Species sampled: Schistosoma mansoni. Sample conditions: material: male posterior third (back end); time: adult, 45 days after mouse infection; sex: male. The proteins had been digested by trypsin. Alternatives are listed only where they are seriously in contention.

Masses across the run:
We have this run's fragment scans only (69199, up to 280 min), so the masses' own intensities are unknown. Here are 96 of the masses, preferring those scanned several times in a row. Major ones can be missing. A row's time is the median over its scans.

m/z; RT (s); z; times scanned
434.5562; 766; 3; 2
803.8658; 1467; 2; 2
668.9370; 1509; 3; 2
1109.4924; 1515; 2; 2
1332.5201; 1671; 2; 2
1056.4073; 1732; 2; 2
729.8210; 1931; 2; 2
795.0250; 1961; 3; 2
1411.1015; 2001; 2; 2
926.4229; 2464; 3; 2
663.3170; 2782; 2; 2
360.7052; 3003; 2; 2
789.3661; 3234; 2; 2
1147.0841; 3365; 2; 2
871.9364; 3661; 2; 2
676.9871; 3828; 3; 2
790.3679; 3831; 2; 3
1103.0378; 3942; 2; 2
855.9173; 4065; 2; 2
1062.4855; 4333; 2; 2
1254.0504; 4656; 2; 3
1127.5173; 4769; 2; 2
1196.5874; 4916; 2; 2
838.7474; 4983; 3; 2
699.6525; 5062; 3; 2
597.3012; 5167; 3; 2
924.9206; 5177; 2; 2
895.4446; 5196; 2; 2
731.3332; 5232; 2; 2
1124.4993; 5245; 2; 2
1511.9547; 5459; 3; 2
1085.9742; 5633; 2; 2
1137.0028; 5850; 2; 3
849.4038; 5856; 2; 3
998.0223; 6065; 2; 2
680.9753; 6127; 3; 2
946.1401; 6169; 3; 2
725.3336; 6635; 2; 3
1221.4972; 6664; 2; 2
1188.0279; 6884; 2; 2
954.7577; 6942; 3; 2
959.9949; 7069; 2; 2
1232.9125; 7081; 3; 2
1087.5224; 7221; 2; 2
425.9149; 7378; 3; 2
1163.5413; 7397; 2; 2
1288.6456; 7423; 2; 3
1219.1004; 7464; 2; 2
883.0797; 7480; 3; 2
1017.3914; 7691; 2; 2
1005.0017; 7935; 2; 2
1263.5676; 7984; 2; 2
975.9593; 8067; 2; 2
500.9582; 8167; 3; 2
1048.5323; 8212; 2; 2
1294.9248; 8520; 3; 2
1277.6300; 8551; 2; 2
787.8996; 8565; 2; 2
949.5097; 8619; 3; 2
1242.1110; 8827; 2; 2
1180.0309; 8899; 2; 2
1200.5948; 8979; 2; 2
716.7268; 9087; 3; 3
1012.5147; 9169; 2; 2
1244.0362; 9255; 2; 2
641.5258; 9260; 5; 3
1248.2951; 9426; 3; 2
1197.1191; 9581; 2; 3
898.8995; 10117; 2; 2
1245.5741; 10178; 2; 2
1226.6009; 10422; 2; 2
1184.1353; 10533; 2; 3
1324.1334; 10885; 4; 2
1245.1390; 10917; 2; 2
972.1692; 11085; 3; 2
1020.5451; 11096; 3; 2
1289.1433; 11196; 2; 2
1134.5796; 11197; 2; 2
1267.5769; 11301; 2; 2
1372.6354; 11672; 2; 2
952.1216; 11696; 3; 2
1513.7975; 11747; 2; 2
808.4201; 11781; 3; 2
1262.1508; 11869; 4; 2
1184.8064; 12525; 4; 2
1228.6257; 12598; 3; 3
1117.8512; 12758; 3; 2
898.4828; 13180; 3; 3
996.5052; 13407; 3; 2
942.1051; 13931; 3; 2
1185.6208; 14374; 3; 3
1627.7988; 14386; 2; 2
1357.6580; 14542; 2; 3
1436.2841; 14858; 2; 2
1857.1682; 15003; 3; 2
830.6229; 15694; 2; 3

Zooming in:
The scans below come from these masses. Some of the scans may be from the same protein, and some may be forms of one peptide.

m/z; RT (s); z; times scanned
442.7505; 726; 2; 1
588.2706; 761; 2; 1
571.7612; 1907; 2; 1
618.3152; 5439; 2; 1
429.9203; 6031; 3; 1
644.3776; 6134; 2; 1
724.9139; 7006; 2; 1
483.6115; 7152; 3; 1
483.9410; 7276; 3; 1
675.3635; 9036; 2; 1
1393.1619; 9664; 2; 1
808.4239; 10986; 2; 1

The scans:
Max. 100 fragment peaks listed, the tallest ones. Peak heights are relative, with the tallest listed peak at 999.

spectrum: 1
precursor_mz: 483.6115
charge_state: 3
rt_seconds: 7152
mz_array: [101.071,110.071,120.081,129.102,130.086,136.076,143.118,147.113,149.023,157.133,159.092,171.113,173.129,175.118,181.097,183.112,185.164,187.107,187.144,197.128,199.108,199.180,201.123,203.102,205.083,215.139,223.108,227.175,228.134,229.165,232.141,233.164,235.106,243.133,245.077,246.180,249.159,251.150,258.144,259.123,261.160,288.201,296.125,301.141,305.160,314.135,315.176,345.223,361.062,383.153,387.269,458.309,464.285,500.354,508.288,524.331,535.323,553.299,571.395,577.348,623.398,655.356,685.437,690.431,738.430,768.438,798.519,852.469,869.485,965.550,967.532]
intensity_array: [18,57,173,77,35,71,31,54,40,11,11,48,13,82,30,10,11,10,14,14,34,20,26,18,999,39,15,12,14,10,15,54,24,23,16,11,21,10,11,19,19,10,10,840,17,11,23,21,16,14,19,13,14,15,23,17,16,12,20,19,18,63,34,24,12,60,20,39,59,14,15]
Likeliest peptide: GAIEIINDVHLVR
Est. probability: 90%
Annotated peaks:
175.12	y(1)
387.27	y(3)
524.33	y(4)
623.40	y(5)
738.43	y(6)
852.47	y(7)
965.55	y(8)
101.07	a(2)
110.07	immonium H

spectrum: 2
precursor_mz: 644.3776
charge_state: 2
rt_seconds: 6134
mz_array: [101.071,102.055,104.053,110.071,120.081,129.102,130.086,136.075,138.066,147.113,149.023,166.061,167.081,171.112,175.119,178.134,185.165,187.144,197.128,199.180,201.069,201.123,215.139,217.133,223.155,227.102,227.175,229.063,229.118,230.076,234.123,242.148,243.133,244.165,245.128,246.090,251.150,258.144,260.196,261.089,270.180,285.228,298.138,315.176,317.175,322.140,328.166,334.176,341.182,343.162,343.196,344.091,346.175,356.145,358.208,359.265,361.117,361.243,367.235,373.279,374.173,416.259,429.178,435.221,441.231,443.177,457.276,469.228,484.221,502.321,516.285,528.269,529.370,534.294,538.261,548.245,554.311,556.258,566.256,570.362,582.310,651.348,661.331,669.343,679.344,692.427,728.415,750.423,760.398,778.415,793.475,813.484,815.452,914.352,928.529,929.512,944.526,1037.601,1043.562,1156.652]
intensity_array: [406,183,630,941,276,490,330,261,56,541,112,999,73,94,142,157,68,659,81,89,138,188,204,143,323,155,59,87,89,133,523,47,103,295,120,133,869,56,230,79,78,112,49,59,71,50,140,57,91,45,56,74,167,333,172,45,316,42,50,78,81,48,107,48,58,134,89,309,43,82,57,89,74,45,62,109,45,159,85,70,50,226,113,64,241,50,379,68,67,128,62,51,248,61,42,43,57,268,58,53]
Likeliest peptide: IHPFTYGLVIK
Est. probability: 99%
Annotated peaks:
147.11	y(1)
260.20	y(2)
359.27	y(3)
529.37	y(5)
692.43	y(6)
793.48	y(7)
1037.60	y(9)
251.15	b(2)
129.10	y(1)-H2O
130.09	y(1)-NH3
1156.65	y(10)-H2O
223.16	a(2)
270.18	internal GLV
322.14	internal TYG
328.17	internal PFT-H2O
334.18	internal YGL
346.18	internal PFT
435.22	internal TYGL
566.26	internal PFTYG
679.34	internal PFTYGL
110.07	immonium H
120.08	immonium F
136.08	immonium Y
Looks chimeric with: MNDLSPEELIK (2+, m/z 644.83): b(2) 246.09, b(3) 361.12, y(3) 373.28, y(4) 502.32, y(6) 728.42, y(7) 815.45, y(8) 928.53, y(9) 1043.56

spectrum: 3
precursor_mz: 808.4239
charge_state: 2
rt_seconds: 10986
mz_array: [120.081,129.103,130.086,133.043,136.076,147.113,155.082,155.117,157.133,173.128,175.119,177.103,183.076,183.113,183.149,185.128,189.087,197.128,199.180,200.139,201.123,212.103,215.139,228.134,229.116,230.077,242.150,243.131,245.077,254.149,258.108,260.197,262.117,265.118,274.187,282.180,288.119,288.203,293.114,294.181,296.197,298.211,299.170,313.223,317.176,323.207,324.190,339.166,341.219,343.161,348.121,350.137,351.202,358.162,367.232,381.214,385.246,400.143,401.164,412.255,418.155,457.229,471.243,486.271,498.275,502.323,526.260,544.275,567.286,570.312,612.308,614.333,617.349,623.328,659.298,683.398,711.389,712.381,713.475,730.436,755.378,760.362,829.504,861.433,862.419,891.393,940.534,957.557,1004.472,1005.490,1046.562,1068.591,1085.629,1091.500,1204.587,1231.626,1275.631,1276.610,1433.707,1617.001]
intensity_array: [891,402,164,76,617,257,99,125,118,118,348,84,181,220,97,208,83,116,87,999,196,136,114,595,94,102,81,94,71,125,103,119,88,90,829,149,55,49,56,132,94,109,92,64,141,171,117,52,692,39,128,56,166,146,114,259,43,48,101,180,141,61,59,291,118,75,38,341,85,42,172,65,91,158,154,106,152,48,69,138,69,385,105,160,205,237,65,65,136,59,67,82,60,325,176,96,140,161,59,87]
Likeliest peptide: NLLALSLMTDYSFK
Est. probability: 99%
Annotated peaks:
147.11	y(1)
294.18	y(2)
381.21	y(3)
544.28	y(4)
659.30	y(5)
760.36	y(6)
891.39	y(7)
1004.47	y(8)
1091.50	y(9)
1204.59	y(10)
1275.63	y(11)
228.13	b(2)
341.22	b(3)
412.26	b(4)
957.56	b(9)
129.10	y(1)-H2O
130.09	y(1)-NH3
526.26	y(4)-H2O
323.21	b(3)-H2O
324.19	b(3)-NH3
200.14	a(2)
313.22	a(3)
157.13	internal LA-CO
173.13	internal LS-CO
183.11	internal LS-H2O
185.13	internal LA
201.12	internal LS
298.21	internal LLA
348.12	internal MTD
385.25	internal LALS
120.08	immonium F
136.08	immonium Y
Looks chimeric with: EAGFPPGVFNVIC(cam)GYGETTGEALTHHPDVR (4+, m/z 807.63): y(1) 175.12, b(3) 258.11, y(2) 274.19, y(4) 486.27, y(5) 623.33, y(7) 861.43, y(13) 1433.71

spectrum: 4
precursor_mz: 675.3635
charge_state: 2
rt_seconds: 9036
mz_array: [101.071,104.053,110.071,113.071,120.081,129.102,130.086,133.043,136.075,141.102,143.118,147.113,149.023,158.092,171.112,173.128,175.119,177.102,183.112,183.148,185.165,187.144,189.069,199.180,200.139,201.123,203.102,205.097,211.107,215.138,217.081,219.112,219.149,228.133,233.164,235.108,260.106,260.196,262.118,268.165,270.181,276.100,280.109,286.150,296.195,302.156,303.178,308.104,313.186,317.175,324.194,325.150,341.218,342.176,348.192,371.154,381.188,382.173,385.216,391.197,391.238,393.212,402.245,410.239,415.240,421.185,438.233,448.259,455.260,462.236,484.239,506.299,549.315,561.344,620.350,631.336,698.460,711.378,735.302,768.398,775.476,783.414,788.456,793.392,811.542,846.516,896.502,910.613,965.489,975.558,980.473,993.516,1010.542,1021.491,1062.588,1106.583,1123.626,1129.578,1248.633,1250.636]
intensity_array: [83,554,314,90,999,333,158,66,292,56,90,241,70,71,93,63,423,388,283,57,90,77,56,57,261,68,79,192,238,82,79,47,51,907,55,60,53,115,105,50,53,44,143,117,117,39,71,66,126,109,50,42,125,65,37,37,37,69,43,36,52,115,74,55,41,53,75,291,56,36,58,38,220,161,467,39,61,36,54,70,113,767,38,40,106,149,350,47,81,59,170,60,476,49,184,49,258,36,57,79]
Likeliest peptide: VGMSEATLLGMLK
Est. probability: 99%
Annotated peaks:
147.11	y(1)
260.20	y(2)
391.24	y(3)
448.26	y(4)
561.34	y(5)
775.48	y(7)
846.52	y(8)
975.56	y(9)
1062.59	y(10)
1250.64	y(12)
130.09	y(1)-NH3
129.10	a(2)
104.05	immonium M
Looks chimeric with: LNLNLYAFVQR (2+, m/z 675.88): y(1) 175.12, b(2) 228.13, y(2) 303.18, b(3) 341.22, y(3) 402.25, b(4) 455.26, y(4) 549.32, y(5) 620.35, y(6) 783.41, y(7) 896.50, y(8) 1010.54, y(9) 1123.63

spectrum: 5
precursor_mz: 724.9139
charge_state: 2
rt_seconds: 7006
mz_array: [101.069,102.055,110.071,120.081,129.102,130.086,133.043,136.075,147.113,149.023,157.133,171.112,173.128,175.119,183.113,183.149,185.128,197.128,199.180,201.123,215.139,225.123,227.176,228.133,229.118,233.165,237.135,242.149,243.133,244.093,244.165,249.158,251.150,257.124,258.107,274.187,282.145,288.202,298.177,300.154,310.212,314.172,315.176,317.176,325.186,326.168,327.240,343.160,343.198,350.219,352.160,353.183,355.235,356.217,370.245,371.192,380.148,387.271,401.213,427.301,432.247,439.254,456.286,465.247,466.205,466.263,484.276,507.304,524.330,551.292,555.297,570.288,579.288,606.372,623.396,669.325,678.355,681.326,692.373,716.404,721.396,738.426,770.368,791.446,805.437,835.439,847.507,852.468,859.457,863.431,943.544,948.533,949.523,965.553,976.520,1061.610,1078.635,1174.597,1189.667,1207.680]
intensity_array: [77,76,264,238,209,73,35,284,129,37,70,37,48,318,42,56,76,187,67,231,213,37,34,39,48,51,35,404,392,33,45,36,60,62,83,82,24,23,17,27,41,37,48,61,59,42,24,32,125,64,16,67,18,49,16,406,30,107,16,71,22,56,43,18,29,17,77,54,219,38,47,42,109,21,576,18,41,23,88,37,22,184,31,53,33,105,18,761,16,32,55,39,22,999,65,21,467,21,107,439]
The same neutral mass as scan 1, in a different charge state, but 2 min earlier. Shared peaks include scan 1's y(1), y(3), y(4), y(5), y(6), y(7) and y(8).
Likeliest peptide: GAIEIINDVHLVR
Est. probability: 99%
Annotated peaks:
175.12	y(1)
274.19	y(2)
387.27	y(3)
524.33	y(4)
623.40	y(5)
738.43	y(6)
852.47	y(7)
965.55	y(8)
1078.64	y(9)
1207.68	y(10)
242.15	b(3)
371.19	b(4)
484.28	b(5)
370.25	y(3)-NH3
507.30	y(4)-NH3
606.37	y(5)-NH3
721.40	y(6)-NH3
835.44	y(7)-NH3
948.53	y(8)-NH3
1061.61	y(9)-NH3
1189.67	y(10)-H2O
353.18	b(4)-H2O
466.26	b(5)-H2O
101.07	a(2)
343.20	a(4)
716.40	precursor-NH3^2
157.13	internal AI-CO
185.13	internal AI
199.18	internal II-CO
215.14	internal IE-CO
225.12	internal IE-H2O
227.18	internal II
228.13	internal IN
237.14	internal VH
243.13	internal IE
251.15	internal HL
314.17	internal AIE
343.16	internal IND
350.22	internal VHL
352.16	internal DVH
356.22	internal IEI
465.25	internal DVHL
466.21	internal NDVH
102.06	immonium E
110.07	immonium H

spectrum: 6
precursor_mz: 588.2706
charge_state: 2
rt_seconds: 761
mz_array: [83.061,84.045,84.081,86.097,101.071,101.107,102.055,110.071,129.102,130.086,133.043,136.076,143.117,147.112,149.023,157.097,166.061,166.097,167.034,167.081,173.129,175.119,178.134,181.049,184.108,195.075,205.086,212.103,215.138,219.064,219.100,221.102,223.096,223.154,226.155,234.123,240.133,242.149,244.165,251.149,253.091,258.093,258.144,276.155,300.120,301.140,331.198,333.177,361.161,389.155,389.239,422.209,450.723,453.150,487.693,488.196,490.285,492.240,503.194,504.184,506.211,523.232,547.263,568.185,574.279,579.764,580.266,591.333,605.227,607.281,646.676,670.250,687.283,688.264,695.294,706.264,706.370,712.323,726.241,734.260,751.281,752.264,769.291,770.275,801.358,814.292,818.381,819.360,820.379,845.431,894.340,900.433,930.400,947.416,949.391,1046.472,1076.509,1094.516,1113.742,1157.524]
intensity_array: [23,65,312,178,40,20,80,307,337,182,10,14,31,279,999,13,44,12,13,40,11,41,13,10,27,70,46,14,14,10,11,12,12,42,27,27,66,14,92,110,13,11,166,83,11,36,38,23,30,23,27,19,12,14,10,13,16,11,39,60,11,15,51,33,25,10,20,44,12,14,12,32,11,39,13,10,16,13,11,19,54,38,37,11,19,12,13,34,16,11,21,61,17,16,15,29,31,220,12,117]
Likeliest peptide: QM(ox)GHDTTLEK
Est. probability: 99%
Annotated peaks:
147.11	y(1)
276.16	y(2)
389.24	y(3)
490.29	y(4)
591.33	y(5)
422.21	y(7)^2
900.43	y(8)
450.72	y(8)^2
129.10	y(1)-H2O
130.09	y(1)-NH3
258.14	y(2)-H2O
212.10	b(2)-CH4SO
258.09	b(2)-H2O
453.15	b(4)-NH3
568.19	b(5)-NH3
769.29	b(7)-H2O
770.28	b(7)-NH3
506.21	b(9)-H2O^2
101.07	a(1)
84.05	immonium E-H2O
84.08	immonium K-NH3
86.10	immonium L/I
101.11	immonium K
102.06	immonium E
110.07	immonium H

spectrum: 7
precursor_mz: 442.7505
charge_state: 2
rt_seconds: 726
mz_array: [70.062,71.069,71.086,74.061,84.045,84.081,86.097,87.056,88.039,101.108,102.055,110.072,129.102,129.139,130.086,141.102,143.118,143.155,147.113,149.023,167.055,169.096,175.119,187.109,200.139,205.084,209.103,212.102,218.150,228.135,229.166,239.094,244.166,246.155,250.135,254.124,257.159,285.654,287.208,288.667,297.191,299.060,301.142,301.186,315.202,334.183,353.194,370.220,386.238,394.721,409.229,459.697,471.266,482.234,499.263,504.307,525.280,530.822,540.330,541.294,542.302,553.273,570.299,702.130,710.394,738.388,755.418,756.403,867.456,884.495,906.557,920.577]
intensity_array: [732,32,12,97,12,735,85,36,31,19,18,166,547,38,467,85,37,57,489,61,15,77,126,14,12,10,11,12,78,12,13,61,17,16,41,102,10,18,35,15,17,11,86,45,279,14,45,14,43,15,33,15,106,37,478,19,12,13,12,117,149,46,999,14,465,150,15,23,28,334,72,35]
Likeliest peptide: NRVEAPAK
Est. probability: 95%
Annotated peaks:
147.11	y(1)
218.15	y(2)
315.20	y(3)
386.24	y(4)
370.22	b(3)
499.26	b(4)
250.14	b(4)^2
570.30	b(5)
285.65	b(5)^2
334.18	b(6)^2
738.39	b(7)
129.10	y(1)-H2O
130.09	y(1)-NH3
200.14	y(2)-H2O
297.19	y(3)-H2O
254.12	b(2)-NH3
353.19	b(3)-NH3
482.23	b(4)-NH3
553.27	b(5)-NH3
87.06	a(1)
471.27	a(4)
542.30	a(5)
710.39	a(7)
884.50	precursor
141.10	internal AP-CO
169.10	internal AP
84.05	immonium E-H2O
84.08	immonium K-NH3
101.11	immonium K
102.06	immonium E

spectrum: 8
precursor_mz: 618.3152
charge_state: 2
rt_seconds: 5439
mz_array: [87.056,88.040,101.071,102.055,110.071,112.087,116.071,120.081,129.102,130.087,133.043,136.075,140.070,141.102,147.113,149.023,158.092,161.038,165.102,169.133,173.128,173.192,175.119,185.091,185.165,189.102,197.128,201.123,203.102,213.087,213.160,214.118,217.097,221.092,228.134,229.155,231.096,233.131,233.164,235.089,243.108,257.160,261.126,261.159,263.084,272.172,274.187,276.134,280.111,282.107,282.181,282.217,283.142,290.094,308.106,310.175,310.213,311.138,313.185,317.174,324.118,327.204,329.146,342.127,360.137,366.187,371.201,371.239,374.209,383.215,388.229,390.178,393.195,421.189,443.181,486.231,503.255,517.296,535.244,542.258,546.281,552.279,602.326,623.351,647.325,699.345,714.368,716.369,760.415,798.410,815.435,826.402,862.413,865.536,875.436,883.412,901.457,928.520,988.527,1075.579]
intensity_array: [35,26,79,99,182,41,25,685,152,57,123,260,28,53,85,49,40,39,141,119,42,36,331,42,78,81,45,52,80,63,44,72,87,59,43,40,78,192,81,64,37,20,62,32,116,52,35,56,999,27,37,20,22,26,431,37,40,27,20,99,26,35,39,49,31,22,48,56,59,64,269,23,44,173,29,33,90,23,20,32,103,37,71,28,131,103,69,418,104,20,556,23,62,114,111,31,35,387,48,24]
Likeliest peptide: C(cam)FIVNVDNVR
Est. probability: 99%
Annotated peaks:
175.12	y(1)
274.19	y(2)
388.23	y(3)
503.26	y(4)
602.33	y(5)
716.37	y(6)
815.44	y(7)
928.52	y(8)
1075.58	y(9)
308.11	b(2)
421.19	b(3)
158.09	y(1)-NH3
257.16	y(2)-NH3
371.20	y(3)-NH3
486.23	y(4)-NH3
699.35	y(6)-NH3
798.41	y(7)-NH3
290.09	b(2)-H2O
133.04	a(1)
280.11	a(2)
393.20	a(3)
185.17	internal IV-CO
213.16	internal IV
214.12	internal VN
233.16	internal FI-CO
261.16	internal FI
313.19	internal VNV
327.20	internal IVN
329.15	internal NVD
87.06	immonium N
88.04	immonium D
112.09	immonium R-NH3
120.08	immonium F

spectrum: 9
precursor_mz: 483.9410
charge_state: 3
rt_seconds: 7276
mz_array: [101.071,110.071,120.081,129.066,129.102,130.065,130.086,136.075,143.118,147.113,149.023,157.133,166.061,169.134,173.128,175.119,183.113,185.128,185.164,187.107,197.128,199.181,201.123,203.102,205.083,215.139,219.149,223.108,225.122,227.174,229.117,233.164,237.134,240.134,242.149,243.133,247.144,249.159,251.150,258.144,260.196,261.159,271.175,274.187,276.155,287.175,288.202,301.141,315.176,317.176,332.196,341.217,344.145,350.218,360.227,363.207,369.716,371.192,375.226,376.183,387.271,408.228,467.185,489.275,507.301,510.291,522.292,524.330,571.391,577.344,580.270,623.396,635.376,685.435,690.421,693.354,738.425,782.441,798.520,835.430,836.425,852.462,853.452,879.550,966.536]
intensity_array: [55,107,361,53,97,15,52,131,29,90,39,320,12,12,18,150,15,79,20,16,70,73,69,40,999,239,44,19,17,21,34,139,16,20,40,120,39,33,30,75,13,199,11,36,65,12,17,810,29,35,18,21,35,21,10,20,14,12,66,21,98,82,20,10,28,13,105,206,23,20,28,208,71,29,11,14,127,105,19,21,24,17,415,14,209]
Compared with scan 5, this peptide measures about 0.99 Da heavier. The peaks in common include that scan's b(3), b(4), y(1), y(2), y(3), y(4), y(5) and y(6). Moved by the same mass: that scan's y(7) to 853.45, y(8) to 966.54.
Likeliest peptide: GAIEIIN(deam)DVHLVR
Est. probability: 99%
Annotated peaks:
175.12	y(1)
274.19	y(2)
387.27	y(3)
524.33	y(4)
623.40	y(5)
738.43	y(6)
369.72	y(6)^2
853.45	y(7)
966.54	y(8)
129.07	b(2)
242.15	b(3)
371.19	b(4)
507.30	y(4)-NH3
836.43	y(7)-NH3
101.07	a(2)
344.15	internal IN(deam)D
350.22	internal VHL
467.19	internal N(deam)DVH
110.07	immonium H

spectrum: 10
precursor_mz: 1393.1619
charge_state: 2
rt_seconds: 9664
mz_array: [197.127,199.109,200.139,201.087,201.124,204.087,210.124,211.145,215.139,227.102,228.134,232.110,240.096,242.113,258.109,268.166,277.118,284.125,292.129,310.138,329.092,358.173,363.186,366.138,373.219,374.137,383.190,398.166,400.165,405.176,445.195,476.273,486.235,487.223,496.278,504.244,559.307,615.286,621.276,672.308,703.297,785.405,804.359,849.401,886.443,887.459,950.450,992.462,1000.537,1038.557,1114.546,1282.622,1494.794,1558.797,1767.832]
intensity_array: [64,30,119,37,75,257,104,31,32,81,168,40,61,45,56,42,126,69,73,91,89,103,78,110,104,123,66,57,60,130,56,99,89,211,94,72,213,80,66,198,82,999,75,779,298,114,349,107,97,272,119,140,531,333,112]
Likeliest peptide: QVFEQGC(cam)VYDPAVLDITPEM(ox)ISEK via the M+1 peak
Est. probability: 75%
Not ruled out: QVFEQGC(cam)VYDPAVLDITP(ox)EMISEK via the M+1 peak (15%)
Same sequence; the site is what is uncertain.
Annotated peaks (top candidate):
363.19	y(3)
476.27	y(4)
849.40	y(7)
950.45	y(8)
1558.80	y(14)
228.13	b(2)
504.24	b(4)
559.31	y(5)-CH4SO
785.41	y(7)-CH4SO
1494.79	y(14)-CH4SO
210.12	b(2)-H2O
358.17	b(3)-NH3
486.24	b(4)-H2O
487.22	b(4)-NH3
672.31	b(6)-NH3
200.14	a(2)
268.17	internal PAV
284.13	internal DPA
374.14	internal PEM(ox)
383.19	internal DPAV
405.18	internal FEQ
496.28	internal PAVLD
703.30	internal PEM(ox)ISE

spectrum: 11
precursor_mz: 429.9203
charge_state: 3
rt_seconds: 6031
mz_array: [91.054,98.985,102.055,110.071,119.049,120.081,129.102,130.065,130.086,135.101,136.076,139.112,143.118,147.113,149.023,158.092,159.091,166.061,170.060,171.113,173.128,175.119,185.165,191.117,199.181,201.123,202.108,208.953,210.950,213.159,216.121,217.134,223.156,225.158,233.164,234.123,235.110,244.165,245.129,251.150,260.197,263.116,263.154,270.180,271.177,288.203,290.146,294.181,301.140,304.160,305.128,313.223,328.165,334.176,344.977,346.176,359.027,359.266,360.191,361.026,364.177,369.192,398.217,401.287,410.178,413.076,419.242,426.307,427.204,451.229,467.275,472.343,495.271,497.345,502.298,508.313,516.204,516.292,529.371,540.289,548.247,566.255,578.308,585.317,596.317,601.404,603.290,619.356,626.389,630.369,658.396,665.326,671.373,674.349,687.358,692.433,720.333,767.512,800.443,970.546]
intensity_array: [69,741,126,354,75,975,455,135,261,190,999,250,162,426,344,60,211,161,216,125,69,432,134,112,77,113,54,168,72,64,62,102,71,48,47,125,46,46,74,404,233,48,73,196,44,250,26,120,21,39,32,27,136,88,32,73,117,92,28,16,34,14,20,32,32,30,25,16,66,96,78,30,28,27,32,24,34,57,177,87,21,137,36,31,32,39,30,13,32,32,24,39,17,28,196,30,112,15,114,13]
Same neutral mass as scan 2, at another charge, but 2 min earlier. Shared peaks include scan 2's b(2), y(1), y(2), y(3), y(5) and y(6).
Likeliest peptide: IHPFTYGLVIK
Est. probability: 99%
Annotated peaks:
147.11	y(1)
260.20	y(2)
359.27	y(3)
529.37	y(5)
692.43	y(6)
251.15	b(2)
495.27	b(4)
596.32	b(5)
129.10	y(1)-H2O
130.09	y(1)-NH3
578.31	b(5)-H2O
223.16	a(2)
467.28	a(4)
270.18	internal GLV
328.17	internal PFT-H2O
334.18	internal YGL
346.18	internal PFT
110.07	immonium H
120.08	immonium F
136.08	immonium Y
Looks chimeric with: KLAIAEVDFER (3+, m/z 430.91): y(1) 175.12, y(2) 304.16, b(3) 313.22, b(4) 426.31, y(3) 451.23, b(5) 497.35, y(4) 566.26, b(6) 626.39, y(5) 665.33

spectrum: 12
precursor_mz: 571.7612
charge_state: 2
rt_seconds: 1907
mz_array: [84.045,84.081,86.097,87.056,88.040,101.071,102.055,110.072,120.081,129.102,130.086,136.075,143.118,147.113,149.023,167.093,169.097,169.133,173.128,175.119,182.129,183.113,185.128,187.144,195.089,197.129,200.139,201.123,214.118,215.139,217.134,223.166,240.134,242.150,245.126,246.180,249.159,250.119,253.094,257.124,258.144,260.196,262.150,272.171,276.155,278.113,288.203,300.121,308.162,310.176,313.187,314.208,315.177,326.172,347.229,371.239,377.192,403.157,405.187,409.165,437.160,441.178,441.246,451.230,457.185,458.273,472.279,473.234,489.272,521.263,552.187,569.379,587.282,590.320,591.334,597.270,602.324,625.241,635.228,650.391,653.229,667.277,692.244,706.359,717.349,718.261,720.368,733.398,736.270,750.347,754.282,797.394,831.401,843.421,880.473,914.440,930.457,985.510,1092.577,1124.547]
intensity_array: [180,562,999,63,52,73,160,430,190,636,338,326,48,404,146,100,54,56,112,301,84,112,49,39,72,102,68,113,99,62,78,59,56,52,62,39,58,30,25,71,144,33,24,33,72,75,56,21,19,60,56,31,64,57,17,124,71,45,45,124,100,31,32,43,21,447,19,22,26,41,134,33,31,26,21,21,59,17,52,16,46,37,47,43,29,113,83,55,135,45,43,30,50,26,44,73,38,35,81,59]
Compared with scan 6, the neutral mass is about 33.02 Da lighter. The peaks in common include that scan's y(1), y(2) and y(5).
Likeliest peptide: (pyro)-QMGHDTTLEK
Est. probability: 99%
Annotated peaks:
147.11	y(1)
276.16	y(2)
591.33	y(5)
706.36	y(6)
843.42	y(7)
437.16	b(4)
552.19	b(5)
653.23	b(6)
754.28	b(7)
129.10	y(1)-H2O
130.09	y(1)-NH3
258.14	y(2)-H2O
472.28	y(4)-H2O
635.23	b(6)-H2O
736.27	b(7)-H2O
84.05	a(1)
409.17	a(4)
625.24	a(6)
84.08	immonium K-NH3
86.10	immonium L/I
88.04	immonium D
101.07	immonium Q
102.06	immonium E
110.07	immonium H

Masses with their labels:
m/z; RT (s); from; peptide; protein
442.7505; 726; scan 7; NRVEAPAK; 60S acidic ribosomal protein P0 (C4PZS5)
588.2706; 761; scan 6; QM(ox)GHDTTLEK; 60S acidic ribosomal protein P0 (C4PZS5)
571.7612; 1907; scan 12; (pyro)-QMGHDTTLEK; 60S acidic ribosomal protein P0 (C4PZS5)
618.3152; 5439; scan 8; C(cam)FIVNVDNVR; 60S acidic ribosomal protein P0 (C4PZS5)
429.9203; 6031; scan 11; IHPFTYGLVIK; 60S acidic ribosomal protein P0 (C4PZS5)
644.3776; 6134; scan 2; IHPFTYGLVIK; 60S acidic ribosomal protein P0 (C4PZS5)
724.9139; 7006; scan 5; GAIEIINDVHLVR; 60S acidic ribosomal protein P0 (C4PZS5)
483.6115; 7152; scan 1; GAIEIINDVHLVR; 60S acidic ribosomal protein P0 (C4PZS5)
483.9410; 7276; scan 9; GAIEIIN(deam)DVHLVR; 60S acidic ribosomal protein P0 (C4PZS5)
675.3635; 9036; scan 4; VGMSEATLLGMLK; 60S acidic ribosomal protein P0 (C4PZS5)
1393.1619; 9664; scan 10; QVFEQGC(cam)VYDPAVLDITPEM(ox)ISEK via the M+1 peak (site uncertain); 60S acidic ribosomal protein P0 (C4PZS5)
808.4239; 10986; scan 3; NLLALSLMTDYSFK; 60S acidic ribosomal protein P0 (C4PZS5)

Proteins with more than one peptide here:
- Scans 1, 2, 3, 4, 5, 6, 7, 8, 9, 10, 11 and 12: 8 peptides of 60S acidic ribosomal protein P0 (C4PZS5). These scans cover residues 27-36, 68-77, 105-112, 150-162, 167-214 and 247-260 of its 318 residues.